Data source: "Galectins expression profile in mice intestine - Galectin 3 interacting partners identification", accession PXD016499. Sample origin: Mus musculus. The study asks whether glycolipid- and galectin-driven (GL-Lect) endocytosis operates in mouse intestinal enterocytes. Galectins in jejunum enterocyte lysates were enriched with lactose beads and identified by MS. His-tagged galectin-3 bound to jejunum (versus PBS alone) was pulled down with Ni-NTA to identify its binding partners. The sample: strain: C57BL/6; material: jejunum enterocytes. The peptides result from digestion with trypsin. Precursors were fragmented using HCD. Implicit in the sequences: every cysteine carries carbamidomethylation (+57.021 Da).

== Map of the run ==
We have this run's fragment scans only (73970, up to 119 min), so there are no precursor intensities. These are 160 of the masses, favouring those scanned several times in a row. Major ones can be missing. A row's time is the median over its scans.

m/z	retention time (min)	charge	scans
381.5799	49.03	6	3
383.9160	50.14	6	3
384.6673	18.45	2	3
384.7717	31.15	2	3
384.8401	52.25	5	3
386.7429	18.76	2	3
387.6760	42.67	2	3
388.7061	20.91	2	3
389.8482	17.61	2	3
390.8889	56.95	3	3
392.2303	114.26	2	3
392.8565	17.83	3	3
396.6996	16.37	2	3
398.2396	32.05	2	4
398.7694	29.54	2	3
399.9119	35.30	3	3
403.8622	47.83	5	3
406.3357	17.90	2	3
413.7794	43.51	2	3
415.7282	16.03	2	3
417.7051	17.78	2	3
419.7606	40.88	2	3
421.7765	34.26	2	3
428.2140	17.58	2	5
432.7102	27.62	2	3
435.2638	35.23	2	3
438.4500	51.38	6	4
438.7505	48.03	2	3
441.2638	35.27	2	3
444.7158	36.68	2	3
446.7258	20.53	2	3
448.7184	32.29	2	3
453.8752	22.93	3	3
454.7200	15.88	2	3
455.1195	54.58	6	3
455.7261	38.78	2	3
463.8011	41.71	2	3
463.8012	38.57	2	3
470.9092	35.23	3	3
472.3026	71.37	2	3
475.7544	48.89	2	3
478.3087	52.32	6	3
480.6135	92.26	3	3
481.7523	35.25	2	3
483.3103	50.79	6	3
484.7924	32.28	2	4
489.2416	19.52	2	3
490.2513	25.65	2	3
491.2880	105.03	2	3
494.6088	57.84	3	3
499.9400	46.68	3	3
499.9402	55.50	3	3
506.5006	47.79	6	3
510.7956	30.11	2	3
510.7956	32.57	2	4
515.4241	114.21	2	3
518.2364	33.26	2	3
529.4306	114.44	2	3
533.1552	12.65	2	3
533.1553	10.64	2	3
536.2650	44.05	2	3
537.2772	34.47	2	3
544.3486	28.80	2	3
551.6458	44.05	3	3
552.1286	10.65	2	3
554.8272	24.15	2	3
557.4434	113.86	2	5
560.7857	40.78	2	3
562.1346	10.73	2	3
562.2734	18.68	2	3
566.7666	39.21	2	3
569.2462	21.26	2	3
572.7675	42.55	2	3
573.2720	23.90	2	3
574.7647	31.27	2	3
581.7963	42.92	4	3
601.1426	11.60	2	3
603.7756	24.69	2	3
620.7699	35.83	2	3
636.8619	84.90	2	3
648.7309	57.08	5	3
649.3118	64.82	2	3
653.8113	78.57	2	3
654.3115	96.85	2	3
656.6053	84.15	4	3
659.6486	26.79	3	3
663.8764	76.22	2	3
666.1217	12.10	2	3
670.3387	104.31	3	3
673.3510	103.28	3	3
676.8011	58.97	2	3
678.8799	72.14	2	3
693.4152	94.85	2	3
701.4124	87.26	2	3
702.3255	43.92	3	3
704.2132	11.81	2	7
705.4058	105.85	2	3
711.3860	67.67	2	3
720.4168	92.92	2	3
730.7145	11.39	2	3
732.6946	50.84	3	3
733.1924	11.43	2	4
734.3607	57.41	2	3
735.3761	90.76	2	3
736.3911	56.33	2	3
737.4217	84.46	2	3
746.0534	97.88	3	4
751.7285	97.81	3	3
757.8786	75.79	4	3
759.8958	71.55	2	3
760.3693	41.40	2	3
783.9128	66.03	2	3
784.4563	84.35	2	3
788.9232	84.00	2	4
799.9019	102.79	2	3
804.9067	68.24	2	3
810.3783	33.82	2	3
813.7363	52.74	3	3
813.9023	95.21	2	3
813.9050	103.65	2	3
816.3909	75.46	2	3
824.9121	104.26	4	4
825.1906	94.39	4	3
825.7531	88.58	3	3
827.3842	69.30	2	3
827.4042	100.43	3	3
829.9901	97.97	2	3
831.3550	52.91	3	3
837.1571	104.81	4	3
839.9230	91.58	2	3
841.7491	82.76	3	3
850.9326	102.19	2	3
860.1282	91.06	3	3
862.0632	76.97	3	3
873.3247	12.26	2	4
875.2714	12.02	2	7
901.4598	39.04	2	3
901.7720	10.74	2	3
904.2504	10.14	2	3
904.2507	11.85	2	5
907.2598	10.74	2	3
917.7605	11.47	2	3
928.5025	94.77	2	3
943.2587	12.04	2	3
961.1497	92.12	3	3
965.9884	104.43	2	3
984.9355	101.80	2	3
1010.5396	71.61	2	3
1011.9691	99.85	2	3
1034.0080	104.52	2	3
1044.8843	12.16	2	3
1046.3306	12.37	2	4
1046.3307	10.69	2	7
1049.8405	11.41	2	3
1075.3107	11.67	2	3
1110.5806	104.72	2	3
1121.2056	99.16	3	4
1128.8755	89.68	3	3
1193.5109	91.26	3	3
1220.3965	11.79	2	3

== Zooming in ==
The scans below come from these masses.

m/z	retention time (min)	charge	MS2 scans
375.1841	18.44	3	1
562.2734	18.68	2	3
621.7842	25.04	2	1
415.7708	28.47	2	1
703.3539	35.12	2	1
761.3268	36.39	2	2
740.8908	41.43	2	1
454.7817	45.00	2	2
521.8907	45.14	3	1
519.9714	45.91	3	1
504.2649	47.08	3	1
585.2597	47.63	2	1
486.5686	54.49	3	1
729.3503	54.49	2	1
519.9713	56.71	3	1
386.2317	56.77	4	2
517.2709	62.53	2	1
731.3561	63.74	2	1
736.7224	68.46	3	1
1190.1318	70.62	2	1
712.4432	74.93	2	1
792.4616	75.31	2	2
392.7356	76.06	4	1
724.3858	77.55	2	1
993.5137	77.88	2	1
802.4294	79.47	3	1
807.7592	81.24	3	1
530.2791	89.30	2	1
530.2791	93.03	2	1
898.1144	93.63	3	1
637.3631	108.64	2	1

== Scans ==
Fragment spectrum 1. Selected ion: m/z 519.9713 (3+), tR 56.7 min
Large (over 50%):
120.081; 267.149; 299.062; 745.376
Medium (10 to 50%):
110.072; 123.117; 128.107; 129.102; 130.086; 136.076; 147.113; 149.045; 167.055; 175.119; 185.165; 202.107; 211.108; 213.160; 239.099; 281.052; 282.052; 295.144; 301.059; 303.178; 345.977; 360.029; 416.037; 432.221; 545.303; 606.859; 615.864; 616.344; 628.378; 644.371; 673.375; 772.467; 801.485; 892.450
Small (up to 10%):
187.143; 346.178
Peak assignments: 147.11 (y1), 644.37 (y5), 772.47 (y6), 615.86 (y10^2), 673.38 (y11^2), 213.16 (b2), 129.10 (y1-18), 130.09 (y1-17), 606.86 (y10-18^2), 185.17 (a2), 346.18 (int PFT), 120.08 (immonium F)
Best candidate: VLDPFTIKP[Oxidation]LDRK (prob. 35%)

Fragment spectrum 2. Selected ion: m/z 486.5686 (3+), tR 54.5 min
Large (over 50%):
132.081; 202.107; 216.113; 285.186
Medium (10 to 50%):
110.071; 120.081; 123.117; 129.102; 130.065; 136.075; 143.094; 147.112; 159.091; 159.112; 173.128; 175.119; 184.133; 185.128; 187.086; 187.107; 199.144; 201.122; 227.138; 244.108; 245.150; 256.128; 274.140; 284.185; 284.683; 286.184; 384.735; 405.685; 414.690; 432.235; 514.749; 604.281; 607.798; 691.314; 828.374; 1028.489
Peak assignments: 175.12 (y1), 432.24 (y3), 604.28 (y5), 691.31 (y6), 828.37 (y7), 414.69 (y7^2), 1028.49 (y9), 514.75 (y9^2), 607.80 (y11^2), 244.11 (b2), 405.69 (y7-18^2), 216.11 (a2), 256.13 (int SVS-18), 274.14 (int SVS), 110.07 (immonium H), 159.09 (immonium W)
Best candidate: GWSVSLHSGDAWR (prob. 99%)

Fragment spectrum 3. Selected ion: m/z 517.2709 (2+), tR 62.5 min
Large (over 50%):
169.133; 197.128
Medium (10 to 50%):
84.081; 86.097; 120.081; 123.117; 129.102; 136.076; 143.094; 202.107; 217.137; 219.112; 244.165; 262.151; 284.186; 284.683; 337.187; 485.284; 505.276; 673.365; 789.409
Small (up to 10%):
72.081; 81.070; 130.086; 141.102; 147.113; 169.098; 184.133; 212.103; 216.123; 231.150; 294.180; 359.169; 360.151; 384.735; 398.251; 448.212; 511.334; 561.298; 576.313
Peak assignments: 262.15 (y2), 448.21 (y4), 561.30 (y5), 789.41 (y7), 359.17 (y3-18), 360.15 (y3-17), 217.14 (a2), 86.10 (immonium L/I)
Best candidate: LMDLLADSR (prob. 99%)

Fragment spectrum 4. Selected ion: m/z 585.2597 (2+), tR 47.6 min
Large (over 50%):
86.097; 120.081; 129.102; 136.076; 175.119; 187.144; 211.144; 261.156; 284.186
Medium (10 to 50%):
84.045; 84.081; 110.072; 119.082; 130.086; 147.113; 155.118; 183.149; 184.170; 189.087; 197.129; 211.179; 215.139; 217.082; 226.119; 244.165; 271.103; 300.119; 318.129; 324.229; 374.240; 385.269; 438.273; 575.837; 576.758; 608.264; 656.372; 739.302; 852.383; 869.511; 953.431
Peak assignments: 175.12 (y1), 608.26 (y4), 739.30 (y5), 852.38 (y6), 953.43 (y7), 217.08 (b2), 318.13 (b3), 300.12 (b3-18), 189.09 (a2), 84.05 (immonium E-18), 86.10 (immonium L/I)
Best candidate: SETLMCCLR (prob. 99%)

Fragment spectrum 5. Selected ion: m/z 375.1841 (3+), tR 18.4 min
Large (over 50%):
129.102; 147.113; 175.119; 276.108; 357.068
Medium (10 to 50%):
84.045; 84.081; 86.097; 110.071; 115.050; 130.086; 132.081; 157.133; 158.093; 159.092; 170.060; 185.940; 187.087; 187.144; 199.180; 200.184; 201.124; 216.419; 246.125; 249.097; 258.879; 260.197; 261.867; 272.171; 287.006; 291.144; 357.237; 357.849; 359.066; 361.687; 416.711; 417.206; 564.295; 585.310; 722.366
Peak assignments: 175.12 (y1), 272.17 (y2), 585.31 (y5), 722.37 (y6), 361.69 (y6^2), 158.09 (y1-17), 417.21 (y7-17^2), 246.13 (a2), 84.05 (immonium Q-17), 110.07 (immonium H), 159.09 (immonium W)
Best candidate: SWQHGQQPR (prob. 98%)

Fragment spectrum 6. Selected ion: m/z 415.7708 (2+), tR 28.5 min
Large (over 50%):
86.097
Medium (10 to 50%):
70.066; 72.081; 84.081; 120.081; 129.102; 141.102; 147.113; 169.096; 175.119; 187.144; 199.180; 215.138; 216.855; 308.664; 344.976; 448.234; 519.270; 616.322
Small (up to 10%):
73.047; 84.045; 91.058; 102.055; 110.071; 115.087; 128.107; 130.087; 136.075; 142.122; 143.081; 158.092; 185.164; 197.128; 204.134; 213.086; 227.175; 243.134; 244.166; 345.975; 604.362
Peak assignments: no ion series assigned
Best candidate: no peptide assigned

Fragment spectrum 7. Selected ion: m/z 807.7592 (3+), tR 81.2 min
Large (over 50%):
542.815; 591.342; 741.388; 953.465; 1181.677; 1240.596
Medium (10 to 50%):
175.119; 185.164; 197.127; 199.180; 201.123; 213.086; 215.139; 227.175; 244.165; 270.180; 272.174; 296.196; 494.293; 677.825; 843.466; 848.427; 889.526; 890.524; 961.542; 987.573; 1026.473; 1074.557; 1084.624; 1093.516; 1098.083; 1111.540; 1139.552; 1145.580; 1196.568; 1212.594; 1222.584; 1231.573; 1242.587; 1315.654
Peak assignments: 890.52 (y8), 987.57 (y9), 494.29 (y9^2), 1084.62 (y10), 542.82 (y10^2), 1181.68 (y11), 591.34 (y11^2), 741.39 (b6), 953.47 (b8), 1139.55 (b9), 1240.60 (b10), 1222.58 (b10-18), 1212.59 (a10), 197.13 (int TL-18), 201.12 (int VT), 213.09 (int PD), 215.14 (int TL)
Best candidate: [Acetyl]-VREVSQPDWTPPPEVTLSLTK (prob. 25%)

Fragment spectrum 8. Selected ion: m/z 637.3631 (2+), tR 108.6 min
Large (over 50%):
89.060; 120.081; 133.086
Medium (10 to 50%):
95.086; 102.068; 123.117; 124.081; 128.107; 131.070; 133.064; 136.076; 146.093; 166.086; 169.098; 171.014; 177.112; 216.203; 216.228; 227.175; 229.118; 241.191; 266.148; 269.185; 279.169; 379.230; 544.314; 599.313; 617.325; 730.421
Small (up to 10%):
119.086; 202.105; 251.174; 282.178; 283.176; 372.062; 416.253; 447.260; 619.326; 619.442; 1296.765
Peak assignments: 166.09 (y1), 279.17 (y2), 447.26 (y4), 544.31 (y5), 269.19 (b2), 416.25 (b3), 617.33 (b6), 730.42 (b7), 251.17 (b2-18), 599.31 (b6-18), 128.11 (a1), 241.19 (a2), 266.15 (int PPA), 120.08 (immonium F)
Best candidate: [Acetyl]-LLFGSGLPPALF (prob. 75%)

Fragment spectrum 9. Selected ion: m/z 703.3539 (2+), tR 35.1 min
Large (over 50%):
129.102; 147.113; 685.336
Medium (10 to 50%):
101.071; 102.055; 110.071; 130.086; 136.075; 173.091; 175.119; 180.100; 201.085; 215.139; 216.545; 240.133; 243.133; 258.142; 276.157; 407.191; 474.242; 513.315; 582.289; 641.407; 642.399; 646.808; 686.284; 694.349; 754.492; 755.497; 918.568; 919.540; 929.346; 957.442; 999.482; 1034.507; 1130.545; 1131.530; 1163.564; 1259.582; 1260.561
Peak assignments: 147.11 (y1), 276.16 (y2), 407.19 (y3), 1034.51 (y8), 1163.56 (y9), 582.29 (y9^2), 646.81 (y10^2), 243.13 (b2), 1130.55 (b9), 1259.58 (b10), 129.10 (y1-18), 130.09 (y1-17), 258.14 (y2-18), 215.14 (a2), 694.35 (p-18^2), 101.07 (immonium Q), 102.06 (immonium E)
Best candidate: LEEQLRETMEK (prob. 99%)

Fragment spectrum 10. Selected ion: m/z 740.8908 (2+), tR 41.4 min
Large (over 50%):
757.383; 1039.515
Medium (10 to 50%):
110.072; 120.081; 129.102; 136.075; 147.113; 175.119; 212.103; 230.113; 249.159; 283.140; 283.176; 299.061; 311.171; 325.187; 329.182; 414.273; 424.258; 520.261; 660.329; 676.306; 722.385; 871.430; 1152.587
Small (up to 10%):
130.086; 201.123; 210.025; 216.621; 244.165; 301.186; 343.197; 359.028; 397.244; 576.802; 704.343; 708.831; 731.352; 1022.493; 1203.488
Peak assignments: 147.11 (y1), 660.33 (y8), 757.38 (y9), 871.43 (y10), 1039.52 (y12), 520.26 (y12^2), 576.80 (y13^2), 230.11 (b3), 329.18 (b4), 129.10 (y1-18), 130.09 (y1-17), 1022.49 (y12-17), 212.10 (b3-18), 311.17 (b4-18), 424.26 (b5-18), 301.19 (a4), 201.12 (int TV), 283.14 (int PAN)
Best candidate: GATVLPANPPGSAGSGK (prob. 90%)

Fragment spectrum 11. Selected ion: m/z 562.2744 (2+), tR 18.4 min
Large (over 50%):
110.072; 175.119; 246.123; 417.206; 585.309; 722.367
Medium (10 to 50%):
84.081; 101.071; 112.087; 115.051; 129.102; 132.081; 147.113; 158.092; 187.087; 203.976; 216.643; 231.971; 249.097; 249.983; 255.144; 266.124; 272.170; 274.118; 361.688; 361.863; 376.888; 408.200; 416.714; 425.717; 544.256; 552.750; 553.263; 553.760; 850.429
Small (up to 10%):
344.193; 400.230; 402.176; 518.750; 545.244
Same neutral mass as scan 5, at another charge and at about the same time. The peaks in common include that scan's y1, y2, y5, y6 and y6^2.
Peak assignments: 175.12 (y1), 272.17 (y2), 400.23 (y3), 585.31 (y5), 722.37 (y6), 361.69 (y6^2), 850.43 (y7), 425.72 (y7^2), 274.12 (b2), 402.18 (b3), 158.09 (y1-17), 255.14 (y2-17), 417.21 (y7-17^2), 246.12 (a2), 553.26 (p-18^2), 553.76 (p-17^2), 266.12 (int QH), 101.07 (immonium Q), 110.07 (immonium H), 112.09 (immonium R-17)
Best candidate: SWQHGQQPR (prob. 99%)

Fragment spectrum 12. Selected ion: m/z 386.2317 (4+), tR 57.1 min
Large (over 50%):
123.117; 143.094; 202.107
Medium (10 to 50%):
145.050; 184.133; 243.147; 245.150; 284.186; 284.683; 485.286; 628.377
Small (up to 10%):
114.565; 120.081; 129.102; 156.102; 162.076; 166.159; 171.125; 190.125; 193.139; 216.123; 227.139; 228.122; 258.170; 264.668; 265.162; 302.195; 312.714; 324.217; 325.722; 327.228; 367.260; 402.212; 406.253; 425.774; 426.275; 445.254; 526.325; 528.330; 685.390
Peak assignments: 628.38 (y5), 129.10 (y1-18), 426.28 (y7-18^2), 120.08 (immonium F)
Best candidate: VLDPFTIKPLDRK (prob. 60%)

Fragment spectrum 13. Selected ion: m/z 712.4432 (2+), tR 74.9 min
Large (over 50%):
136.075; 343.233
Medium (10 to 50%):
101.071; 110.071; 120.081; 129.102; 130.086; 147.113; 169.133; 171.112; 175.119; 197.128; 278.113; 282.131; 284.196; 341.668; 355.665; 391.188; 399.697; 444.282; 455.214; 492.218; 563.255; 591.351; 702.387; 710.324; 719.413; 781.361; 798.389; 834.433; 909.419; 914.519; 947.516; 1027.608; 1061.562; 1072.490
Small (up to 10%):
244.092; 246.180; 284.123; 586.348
Peak assignments: 175.12 (y1), 586.35 (y4), 914.52 (y7), 1027.61 (y8), 171.11 (b2), 284.20 (b3)
Best candidate: GLLIINTLPWKR (prob. 90%)

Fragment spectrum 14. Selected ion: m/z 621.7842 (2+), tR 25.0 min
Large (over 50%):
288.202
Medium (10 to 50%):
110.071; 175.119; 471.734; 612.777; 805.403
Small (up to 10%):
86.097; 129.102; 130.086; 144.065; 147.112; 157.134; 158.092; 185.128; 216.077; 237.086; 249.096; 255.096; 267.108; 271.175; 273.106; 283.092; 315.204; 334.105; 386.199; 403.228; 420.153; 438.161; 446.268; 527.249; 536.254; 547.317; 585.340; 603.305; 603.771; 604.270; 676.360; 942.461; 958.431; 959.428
Peak assignments: 175.12 (y1), 288.20 (y2), 446.27 (y4), 547.32 (y5), 676.36 (y6), 805.40 (y7), 942.46 (y8), 471.73 (y8^2), 536.25 (y9^2), 438.16 (b3), 158.09 (y1-17), 271.18 (y2-17), 527.25 (y9-18^2), 283.09 (b2-18), 420.15 (b3-18), 144.07 (a1), 273.11 (a2), 612.78 (p-18^2), 157.13 (int AI-28), 185.13 (int AI), 249.10 (int EH-18), 267.11 (int EH), 86.10 (immonium L/I), 110.07 (immonium H)
Best candidate: [Acetyl]-EEHEETSAIR (prob. 85%)

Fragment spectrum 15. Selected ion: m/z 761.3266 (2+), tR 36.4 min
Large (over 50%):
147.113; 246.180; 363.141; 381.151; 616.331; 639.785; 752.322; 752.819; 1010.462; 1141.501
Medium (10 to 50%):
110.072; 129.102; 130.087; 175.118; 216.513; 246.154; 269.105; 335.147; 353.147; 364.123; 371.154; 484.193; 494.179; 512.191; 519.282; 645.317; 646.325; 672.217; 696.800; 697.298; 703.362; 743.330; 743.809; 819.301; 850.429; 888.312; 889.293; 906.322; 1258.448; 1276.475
Peak assignments: 147.11 (y1), 246.18 (y2), 519.28 (y5), 616.33 (y6), 703.36 (y7), 850.43 (y8), 1010.46 (y9), 1141.50 (y10), 639.79 (y11^2), 696.80 (y12^2), 381.15 (b3), 512.19 (b4), 672.22 (b5), 906.32 (b7), 1276.48 (b11), 129.10 (y1-18), 130.09 (y1-17), 363.14 (b3-18), 364.12 (b3-17), 494.18 (b4-18), 888.31 (b7-18), 889.29 (b7-17), 1258.45 (b11-18), 752.32 (p-18^2), 752.82 (p-17^2), 269.11 (int HM), 371.15 (int PGSE), 110.07 (immonium H), 697.30 (y12^2+i)
Best candidate: ENHMCFSPGSEVK (prob. 99%)

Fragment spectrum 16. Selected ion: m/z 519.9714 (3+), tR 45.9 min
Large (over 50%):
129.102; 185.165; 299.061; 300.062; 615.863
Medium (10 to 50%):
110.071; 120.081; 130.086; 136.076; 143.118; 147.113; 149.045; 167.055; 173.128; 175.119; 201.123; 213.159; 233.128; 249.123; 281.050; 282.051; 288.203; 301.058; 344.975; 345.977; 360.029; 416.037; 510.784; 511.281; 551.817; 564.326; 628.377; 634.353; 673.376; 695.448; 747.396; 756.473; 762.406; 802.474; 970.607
Peak assignments: 147.11 (y1), 628.38 (y5), 756.47 (y6), 970.61 (y8), 615.86 (y10^2), 673.38 (y11^2), 213.16 (b2), 129.10 (y1-18), 130.09 (y1-17), 185.17 (a2), 120.08 (immonium F)
Best candidate: VLDP[Oxidation]FTIKPLDRK (prob. 75%)

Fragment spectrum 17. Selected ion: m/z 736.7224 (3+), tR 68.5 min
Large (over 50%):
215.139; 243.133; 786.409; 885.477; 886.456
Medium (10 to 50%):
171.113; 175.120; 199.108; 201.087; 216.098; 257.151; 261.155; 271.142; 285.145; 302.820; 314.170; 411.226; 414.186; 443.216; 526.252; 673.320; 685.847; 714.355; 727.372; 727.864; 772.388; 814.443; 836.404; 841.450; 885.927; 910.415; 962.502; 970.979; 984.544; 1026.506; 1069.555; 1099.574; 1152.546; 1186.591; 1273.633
Peak assignments: 1069.56 (y9), 841.45 (y15^2), 962.50 (y17^2), 285.15 (b2), 414.19 (b3), 257.15 (a2)
Best candidate: [Acetyl]-IEELNTQVAVHSEQIQISK (prob. 35%)

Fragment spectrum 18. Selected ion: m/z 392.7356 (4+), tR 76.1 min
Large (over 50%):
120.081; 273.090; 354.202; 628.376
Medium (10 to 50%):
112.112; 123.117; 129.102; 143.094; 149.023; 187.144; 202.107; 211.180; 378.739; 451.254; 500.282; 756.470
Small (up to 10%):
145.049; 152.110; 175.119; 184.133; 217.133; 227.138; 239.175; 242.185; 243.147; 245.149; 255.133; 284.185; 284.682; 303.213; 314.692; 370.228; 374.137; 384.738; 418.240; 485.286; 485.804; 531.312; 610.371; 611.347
Peak assignments: 303.21 (y2), 152.11 (y2^2), 418.24 (y3), 628.38 (y5), 314.69 (y5^2), 756.47 (y6), 378.74 (y6^2), 485.80 (y8^2), 239.18 (b2), 354.20 (b3), 451.25 (b4), 129.10 (y1-18), 610.37 (y5-18), 611.35 (y5-17), 370.23 (y6-17^2), 211.18 (a2), 242.19 (int IK), 120.08 (immonium F)
Best candidate: [Delta:H(2)C(2)]-VLDPFTIKPLDRK (prob. 90%)

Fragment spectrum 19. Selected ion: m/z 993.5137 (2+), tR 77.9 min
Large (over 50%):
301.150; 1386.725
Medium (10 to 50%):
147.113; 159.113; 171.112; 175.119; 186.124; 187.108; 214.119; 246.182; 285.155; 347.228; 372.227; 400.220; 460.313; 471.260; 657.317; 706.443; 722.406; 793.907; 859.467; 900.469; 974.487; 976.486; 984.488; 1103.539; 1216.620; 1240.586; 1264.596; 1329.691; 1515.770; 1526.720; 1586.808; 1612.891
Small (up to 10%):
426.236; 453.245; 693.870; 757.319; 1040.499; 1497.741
Peak assignments: 147.11 (y1), 246.18 (y2), 347.23 (y3), 460.31 (y4), 722.41 (y6), 859.47 (y7), 974.49 (y8), 1103.54 (y9), 1216.62 (y10), 1386.73 (y12), 693.87 (y12^2), 1515.77 (y13), 1586.81 (y14), 793.91 (y14^2), 900.47 (y16^2), 187.11 (b2), 301.15 (b3), 400.22 (b4), 471.26 (b5), 657.32 (b7), 1526.72 (b14), 453.25 (b5-18), 159.11 (a2), 372.23 (a4), 171.11 (int VA), 186.12 (int VN-28), 214.12 (int VN), 285.16 (int NVA)
Best candidate: SVNVAEGLIEDHFDITVK (prob. 99%)

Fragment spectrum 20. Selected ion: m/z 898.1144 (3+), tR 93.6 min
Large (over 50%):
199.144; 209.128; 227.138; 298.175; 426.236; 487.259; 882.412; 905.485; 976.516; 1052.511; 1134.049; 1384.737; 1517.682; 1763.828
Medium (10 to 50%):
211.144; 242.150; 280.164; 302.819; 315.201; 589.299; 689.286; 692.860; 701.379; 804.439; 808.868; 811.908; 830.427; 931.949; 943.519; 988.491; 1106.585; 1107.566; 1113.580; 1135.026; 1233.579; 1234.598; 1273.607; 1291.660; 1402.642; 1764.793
Peak assignments: 487.26 (y5), 804.44 (y8), 905.49 (y9), 976.52 (y10), 1113.58 (y11), 1273.61 (y12), 1402.64 (y13), 1517.68 (y14), 808.87 (y15^2), 1763.83 (y16), 882.41 (y16^2), 931.95 (y17^2), 988.49 (y18^2), 1052.51 (y20^2), 1134.05 (y21^2), 1233.58 (y23^2), 227.14 (b2), 298.18 (b3), 426.24 (b4), 589.30 (b5), 830.43 (b8), 209.13 (b2-18), 280.16 (b3-18), 199.14 (a2), 242.15 (int GAL)
Best candidate: [Acetyl]-LAAQYGALVFVDECHATGFLGPTGR (prob. 75%)

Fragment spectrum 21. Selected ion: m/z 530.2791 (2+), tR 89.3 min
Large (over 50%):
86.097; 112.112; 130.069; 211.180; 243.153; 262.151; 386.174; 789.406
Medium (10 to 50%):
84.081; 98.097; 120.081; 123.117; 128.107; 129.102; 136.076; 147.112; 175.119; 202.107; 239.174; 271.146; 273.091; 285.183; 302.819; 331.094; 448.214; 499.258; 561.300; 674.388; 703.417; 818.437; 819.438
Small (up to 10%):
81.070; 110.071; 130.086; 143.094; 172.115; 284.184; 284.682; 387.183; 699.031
Against scan 3, the neutral mass is about 26.02 Da heavier. The peaks in common include scan 3's y2, y4, y5 and y7.
Peak assignments: 175.12 (y1), 262.15 (y2), 448.21 (y4), 561.30 (y5), 674.39 (y6), 789.41 (y7), 271.15 (b2), 386.17 (b3), 499.26 (b4), 112.11 (a1), 243.15 (a2), 86.10 (immonium L/I)
Best candidate: [Delta:H(2)C(2)]-LMDLLADSR (prob. 85%)

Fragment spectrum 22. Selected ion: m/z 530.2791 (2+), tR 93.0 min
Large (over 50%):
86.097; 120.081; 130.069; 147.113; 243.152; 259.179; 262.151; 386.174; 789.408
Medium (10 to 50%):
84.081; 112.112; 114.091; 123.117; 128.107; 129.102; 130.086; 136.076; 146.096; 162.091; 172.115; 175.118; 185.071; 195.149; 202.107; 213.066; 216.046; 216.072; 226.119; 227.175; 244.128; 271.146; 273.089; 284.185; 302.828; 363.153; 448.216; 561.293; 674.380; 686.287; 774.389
The same precursor as scan 21, but 4 min later. Recurring here: that scan's b2, b3, y1, y2, y4, y5, y6 and y7.
Peak assignments: 175.12 (y1), 262.15 (y2), 448.22 (y4), 561.29 (y5), 674.38 (y6), 789.41 (y7), 271.15 (b2), 386.17 (b3), 112.11 (a1), 243.15 (a2), 227.18 (int LL), 86.10 (immonium L/I)
Best candidate: [Delta:H(2)C(2)]-LMDLLADSR (prob. 80%)

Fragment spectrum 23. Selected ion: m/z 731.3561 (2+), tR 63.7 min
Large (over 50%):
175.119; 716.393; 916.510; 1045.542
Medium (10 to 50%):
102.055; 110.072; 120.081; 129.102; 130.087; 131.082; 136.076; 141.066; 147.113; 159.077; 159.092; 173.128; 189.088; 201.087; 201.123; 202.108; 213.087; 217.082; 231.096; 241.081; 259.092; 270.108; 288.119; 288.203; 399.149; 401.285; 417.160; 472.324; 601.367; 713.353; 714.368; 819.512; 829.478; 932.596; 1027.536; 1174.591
Peak assignments: 175.12 (y1), 288.20 (y2), 401.29 (y3), 472.32 (y4), 601.37 (y5), 716.39 (y6), 829.48 (y7), 916.51 (y8), 1045.54 (y9), 1174.59 (y10), 159.08 (b2), 288.12 (b3), 417.16 (b4), 1027.54 (y9-18), 141.07 (b2-18), 270.11 (b3-18), 399.15 (b4-18), 131.08 (a2), 173.13 (int SL-28), 189.09 (int ES-28), 201.09 (int EA), 201.12 (int SL), 213.09 (int TE-18), 217.08 (int ES), 231.10 (int TE), 241.08 (int EE-18), 259.09 (int EE), 102.06 (immonium E)
Best candidate: GTEEESLDEALLR (prob. 99%)

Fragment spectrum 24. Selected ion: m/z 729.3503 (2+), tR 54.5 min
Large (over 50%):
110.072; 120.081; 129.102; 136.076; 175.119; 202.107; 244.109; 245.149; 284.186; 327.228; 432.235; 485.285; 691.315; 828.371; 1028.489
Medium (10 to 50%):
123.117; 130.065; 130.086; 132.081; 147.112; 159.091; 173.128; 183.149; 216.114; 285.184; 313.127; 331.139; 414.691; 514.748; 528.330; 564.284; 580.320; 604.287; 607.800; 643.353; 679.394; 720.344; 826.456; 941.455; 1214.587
Same neutral mass as scan 2, in a different charge state and at about the same time. Recurring here: scan 2's y3, y5, y6, y7, y7^2, y9, y9^2 and y11^2.
Peak assignments: 175.12 (y1), 432.24 (y3), 604.29 (y5), 691.32 (y6), 828.37 (y7), 414.69 (y7^2), 941.46 (y8), 1028.49 (y9), 514.75 (y9^2), 564.28 (y10^2), 1214.59 (y11), 607.80 (y11^2), 244.11 (b2), 331.14 (b3), 313.13 (b3-18), 216.11 (a2), 720.34 (p-18^2), 110.07 (immonium H), 159.09 (immonium W)
Best candidate: GWSVSLHSGDAWR (prob. 99%)

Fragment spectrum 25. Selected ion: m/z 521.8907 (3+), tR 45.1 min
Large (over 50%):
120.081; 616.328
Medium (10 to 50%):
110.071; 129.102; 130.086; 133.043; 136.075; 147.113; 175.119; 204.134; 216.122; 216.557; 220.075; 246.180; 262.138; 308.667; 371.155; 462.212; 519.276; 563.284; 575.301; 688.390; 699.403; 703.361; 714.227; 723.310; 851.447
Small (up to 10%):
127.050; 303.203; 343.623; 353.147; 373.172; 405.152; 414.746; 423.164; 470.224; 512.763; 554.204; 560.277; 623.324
Compared with scan 15, the neutral mass is about 42.01 Da heavier. Shared peaks include scan 15's y1, y2, y5, y6 and y7. Moved by the same mass: scan 15's b3 to 423.16, b4 to 554.20, b5 to 714.23.
Peak assignments: 147.11 (y1), 246.18 (y2), 519.28 (y5), 616.33 (y6), 308.67 (y6^2), 703.36 (y7), 423.16 (b3), 554.20 (b4), 714.23 (b5), 129.10 (y1-18), 130.09 (y1-17), 405.15 (b3-18), 371.16 (int PGSE), 373.17 (int GSEV), 470.22 (int PGSEV), 110.07 (immonium H), 120.08 (immonium F), 133.04 (immonium C(cam))
Best candidate: [Acetyl]-ENHMCFSPGSEVK (prob. 85%)

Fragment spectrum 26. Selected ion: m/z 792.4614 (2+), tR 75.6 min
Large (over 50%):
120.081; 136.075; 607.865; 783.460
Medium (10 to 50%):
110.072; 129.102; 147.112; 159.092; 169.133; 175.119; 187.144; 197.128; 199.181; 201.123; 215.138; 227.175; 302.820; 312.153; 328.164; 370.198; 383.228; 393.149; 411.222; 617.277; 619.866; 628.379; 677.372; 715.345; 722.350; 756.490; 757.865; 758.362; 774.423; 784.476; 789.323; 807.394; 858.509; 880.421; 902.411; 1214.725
Peak assignments: 147.11 (y1), 628.38 (y5), 1214.73 (y10), 607.87 (y10^2), 370.20 (b3), 129.10 (y1-18), 227.18 (a2), 783.46 (p-18^2), 120.08 (immonium F)
Best candidate: [Acetyl]-VLDPFTIKPLDRK (prob. 40%)

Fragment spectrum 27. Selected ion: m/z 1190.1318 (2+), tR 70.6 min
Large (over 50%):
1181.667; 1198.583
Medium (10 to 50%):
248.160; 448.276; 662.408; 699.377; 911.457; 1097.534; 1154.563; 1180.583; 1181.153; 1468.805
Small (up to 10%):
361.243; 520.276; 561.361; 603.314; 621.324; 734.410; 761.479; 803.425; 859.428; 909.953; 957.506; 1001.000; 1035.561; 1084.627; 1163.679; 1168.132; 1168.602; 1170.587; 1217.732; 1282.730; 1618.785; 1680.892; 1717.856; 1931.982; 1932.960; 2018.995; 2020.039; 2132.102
Peak assignments: 248.16 (y2), 361.24 (y3), 448.28 (y4), 561.36 (y5), 662.41 (y6), 761.48 (y7), 1084.63 (y10), 1181.67 (y11), 1282.73 (y12), 1468.81 (y13), 1680.89 (y15), 699.38 (b6), 911.46 (b8), 1097.53 (b9), 1198.58 (b10), 1618.79 (b14), 1717.86 (b15), 859.43 (b15^2), 909.95 (b16^2), 1931.98 (b17), 2019.00 (b18), 2132.10 (b19), 1163.68 (y11-18), 1180.58 (b10-18), 1001.00 (b18-18^2), 1170.59 (a10), 520.28 (int PPPEV), 621.32 (int PPPEVT)
Best candidate: VREVSQPDWTPPPEVTLSLTK (prob. 99%)

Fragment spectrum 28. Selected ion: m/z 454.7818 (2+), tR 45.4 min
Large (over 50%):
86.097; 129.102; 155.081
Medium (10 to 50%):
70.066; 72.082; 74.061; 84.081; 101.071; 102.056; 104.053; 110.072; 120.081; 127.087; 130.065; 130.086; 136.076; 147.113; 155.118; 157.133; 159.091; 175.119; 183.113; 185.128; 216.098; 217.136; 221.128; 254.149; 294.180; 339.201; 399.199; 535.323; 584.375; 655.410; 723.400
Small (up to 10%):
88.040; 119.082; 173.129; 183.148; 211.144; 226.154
Peak assignments: 147.11 (y1), 584.38 (y5), 655.41 (y6), 155.08 (b2), 254.15 (b3), 535.32 (b6), 129.10 (y1-18), 130.09 (y1-17), 127.09 (a2), 226.15 (a3), 183.15 (int PL-28), 211.14 (int PL), 339.20 (int PLQ), 70.07 (immonium P), 72.08 (immonium V), 84.08 (immonium K-17), 86.10 (immonium L/I), 101.07 (immonium Q)
Best candidate: [Delta:H(2)C(2)]-AGVAPLQVK (prob. 85%)

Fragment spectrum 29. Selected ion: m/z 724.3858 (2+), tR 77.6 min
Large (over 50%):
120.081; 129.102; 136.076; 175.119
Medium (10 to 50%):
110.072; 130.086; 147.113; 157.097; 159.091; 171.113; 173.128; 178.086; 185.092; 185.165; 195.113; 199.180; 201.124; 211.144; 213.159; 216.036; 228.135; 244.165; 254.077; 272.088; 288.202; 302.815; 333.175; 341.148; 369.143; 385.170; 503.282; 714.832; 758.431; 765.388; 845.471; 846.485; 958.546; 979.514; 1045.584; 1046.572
Peak assignments: 147.11 (y1), 333.18 (y3), 503.28 (y5), 758.43 (y8), 845.47 (y9), 958.55 (y10), 1045.58 (y11), 129.10 (y1-18), 130.09 (y1-17), 272.09 (b3-18), 385.17 (b4-18), 228.14 (int GLG)
Best candidate: DSSISLSAAIGLGEK (prob. 99%)

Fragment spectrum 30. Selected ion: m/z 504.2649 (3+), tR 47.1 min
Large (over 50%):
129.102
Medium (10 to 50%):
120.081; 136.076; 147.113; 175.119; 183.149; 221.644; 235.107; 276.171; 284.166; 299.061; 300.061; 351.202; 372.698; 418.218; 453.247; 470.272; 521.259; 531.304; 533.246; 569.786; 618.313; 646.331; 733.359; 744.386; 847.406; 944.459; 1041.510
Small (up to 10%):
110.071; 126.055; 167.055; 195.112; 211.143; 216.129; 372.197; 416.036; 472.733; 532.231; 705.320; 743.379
Peak assignments: 175.12 (y1), 418.22 (y3), 531.30 (y4), 646.33 (y5), 733.36 (y6), 847.41 (y7), 944.46 (y8), 472.73 (y8^2), 1041.51 (y9), 521.26 (y9^2), 569.79 (y10^2), 618.31 (y11^2), 276.17 (b2), 470.27 (b4), 284.17 (b5^2), 453.25 (b4-17), 195.11 (int PP), 120.08 (immonium F)
Best candidate: FKPPPPNSDIGWR (prob. 99%)

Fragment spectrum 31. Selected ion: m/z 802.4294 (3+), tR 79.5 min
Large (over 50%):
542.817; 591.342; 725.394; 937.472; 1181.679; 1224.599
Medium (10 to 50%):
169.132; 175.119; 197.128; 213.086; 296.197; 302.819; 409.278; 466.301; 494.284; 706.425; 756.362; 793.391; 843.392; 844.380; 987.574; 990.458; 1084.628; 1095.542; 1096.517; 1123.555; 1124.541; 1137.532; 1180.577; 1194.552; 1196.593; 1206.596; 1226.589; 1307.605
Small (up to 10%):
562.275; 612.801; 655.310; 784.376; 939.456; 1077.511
Peak assignments: no ion series assigned
Best candidate: unidentified

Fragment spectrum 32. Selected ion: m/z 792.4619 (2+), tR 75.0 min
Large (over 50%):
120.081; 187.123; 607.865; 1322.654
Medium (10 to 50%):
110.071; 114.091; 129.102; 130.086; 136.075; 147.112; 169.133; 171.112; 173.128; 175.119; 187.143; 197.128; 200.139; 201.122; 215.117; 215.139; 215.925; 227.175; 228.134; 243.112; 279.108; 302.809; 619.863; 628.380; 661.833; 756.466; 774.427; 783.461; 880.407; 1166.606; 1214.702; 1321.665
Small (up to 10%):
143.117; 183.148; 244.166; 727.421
Peak assignments: 147.11 (y1), 628.38 (y5), 756.47 (y6), 1214.70 (y10), 607.87 (y10^2), 129.10 (y1-18), 130.09 (y1-17), 114.09 (a1), 227.18 (a2), 783.46 (p-18^2), 120.08 (immonium F)
Best candidate: [Acetyl]-VLDPFTIKPLDRK (prob. 40%)

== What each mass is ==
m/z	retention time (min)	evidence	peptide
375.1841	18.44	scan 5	SWQHGQQPR
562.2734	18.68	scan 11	SWQHGQQPR
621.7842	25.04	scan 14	[Acetyl]-EEHEETSAIR
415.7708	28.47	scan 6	not assigned
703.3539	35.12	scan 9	LEEQLRETMEK
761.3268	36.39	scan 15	ENHMCFSPGSEVK
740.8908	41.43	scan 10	GATVLPANPPGSAGSGK
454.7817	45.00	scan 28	[Delta:H(2)C(2)]-AGVAPLQVK
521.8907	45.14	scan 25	[Acetyl]-ENHMCFSPGSEVK
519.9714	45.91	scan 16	VLDP[Oxidation]FTIKPLDRK (uncertain)
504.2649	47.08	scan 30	FKPPPPNSDIGWR
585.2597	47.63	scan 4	SETLMCCLR
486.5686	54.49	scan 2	GWSVSLHSGDAWR
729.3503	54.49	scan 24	GWSVSLHSGDAWR
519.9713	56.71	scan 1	VLDPFTIKP[Oxidation]LDRK (only a guess)
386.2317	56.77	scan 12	VLDPFTIKPLDRK (uncertain)
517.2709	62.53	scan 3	LMDLLADSR
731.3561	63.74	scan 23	GTEEESLDEALLR
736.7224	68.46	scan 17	[Acetyl]-IEELNTQVAVHSEQIQISK (only a guess)
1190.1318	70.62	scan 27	VREVSQPDWTPPPEVTLSLTK
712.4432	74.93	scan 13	GLLIINTLPWKR
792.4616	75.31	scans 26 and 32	[Acetyl]-VLDPFTIKPLDRK (only a guess)
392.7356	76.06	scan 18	[Delta:H(2)C(2)]-VLDPFTIKPLDRK
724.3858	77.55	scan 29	DSSISLSAAIGLGEK
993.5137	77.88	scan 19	SVNVAEGLIEDHFDITVK
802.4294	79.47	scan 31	not assigned
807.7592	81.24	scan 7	[Acetyl]-VREVSQPDWTPPPEVTLSLTK (only a guess)
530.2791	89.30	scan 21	[Delta:H(2)C(2)]-LMDLLADSR
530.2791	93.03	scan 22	[Delta:H(2)C(2)]-LMDLLADSR (uncertain)
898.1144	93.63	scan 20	[Acetyl]-LAAQYGALVFVDECHATGFLGPTGR (uncertain)
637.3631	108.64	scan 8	[Acetyl]-LLFGSGLPPALF (uncertain)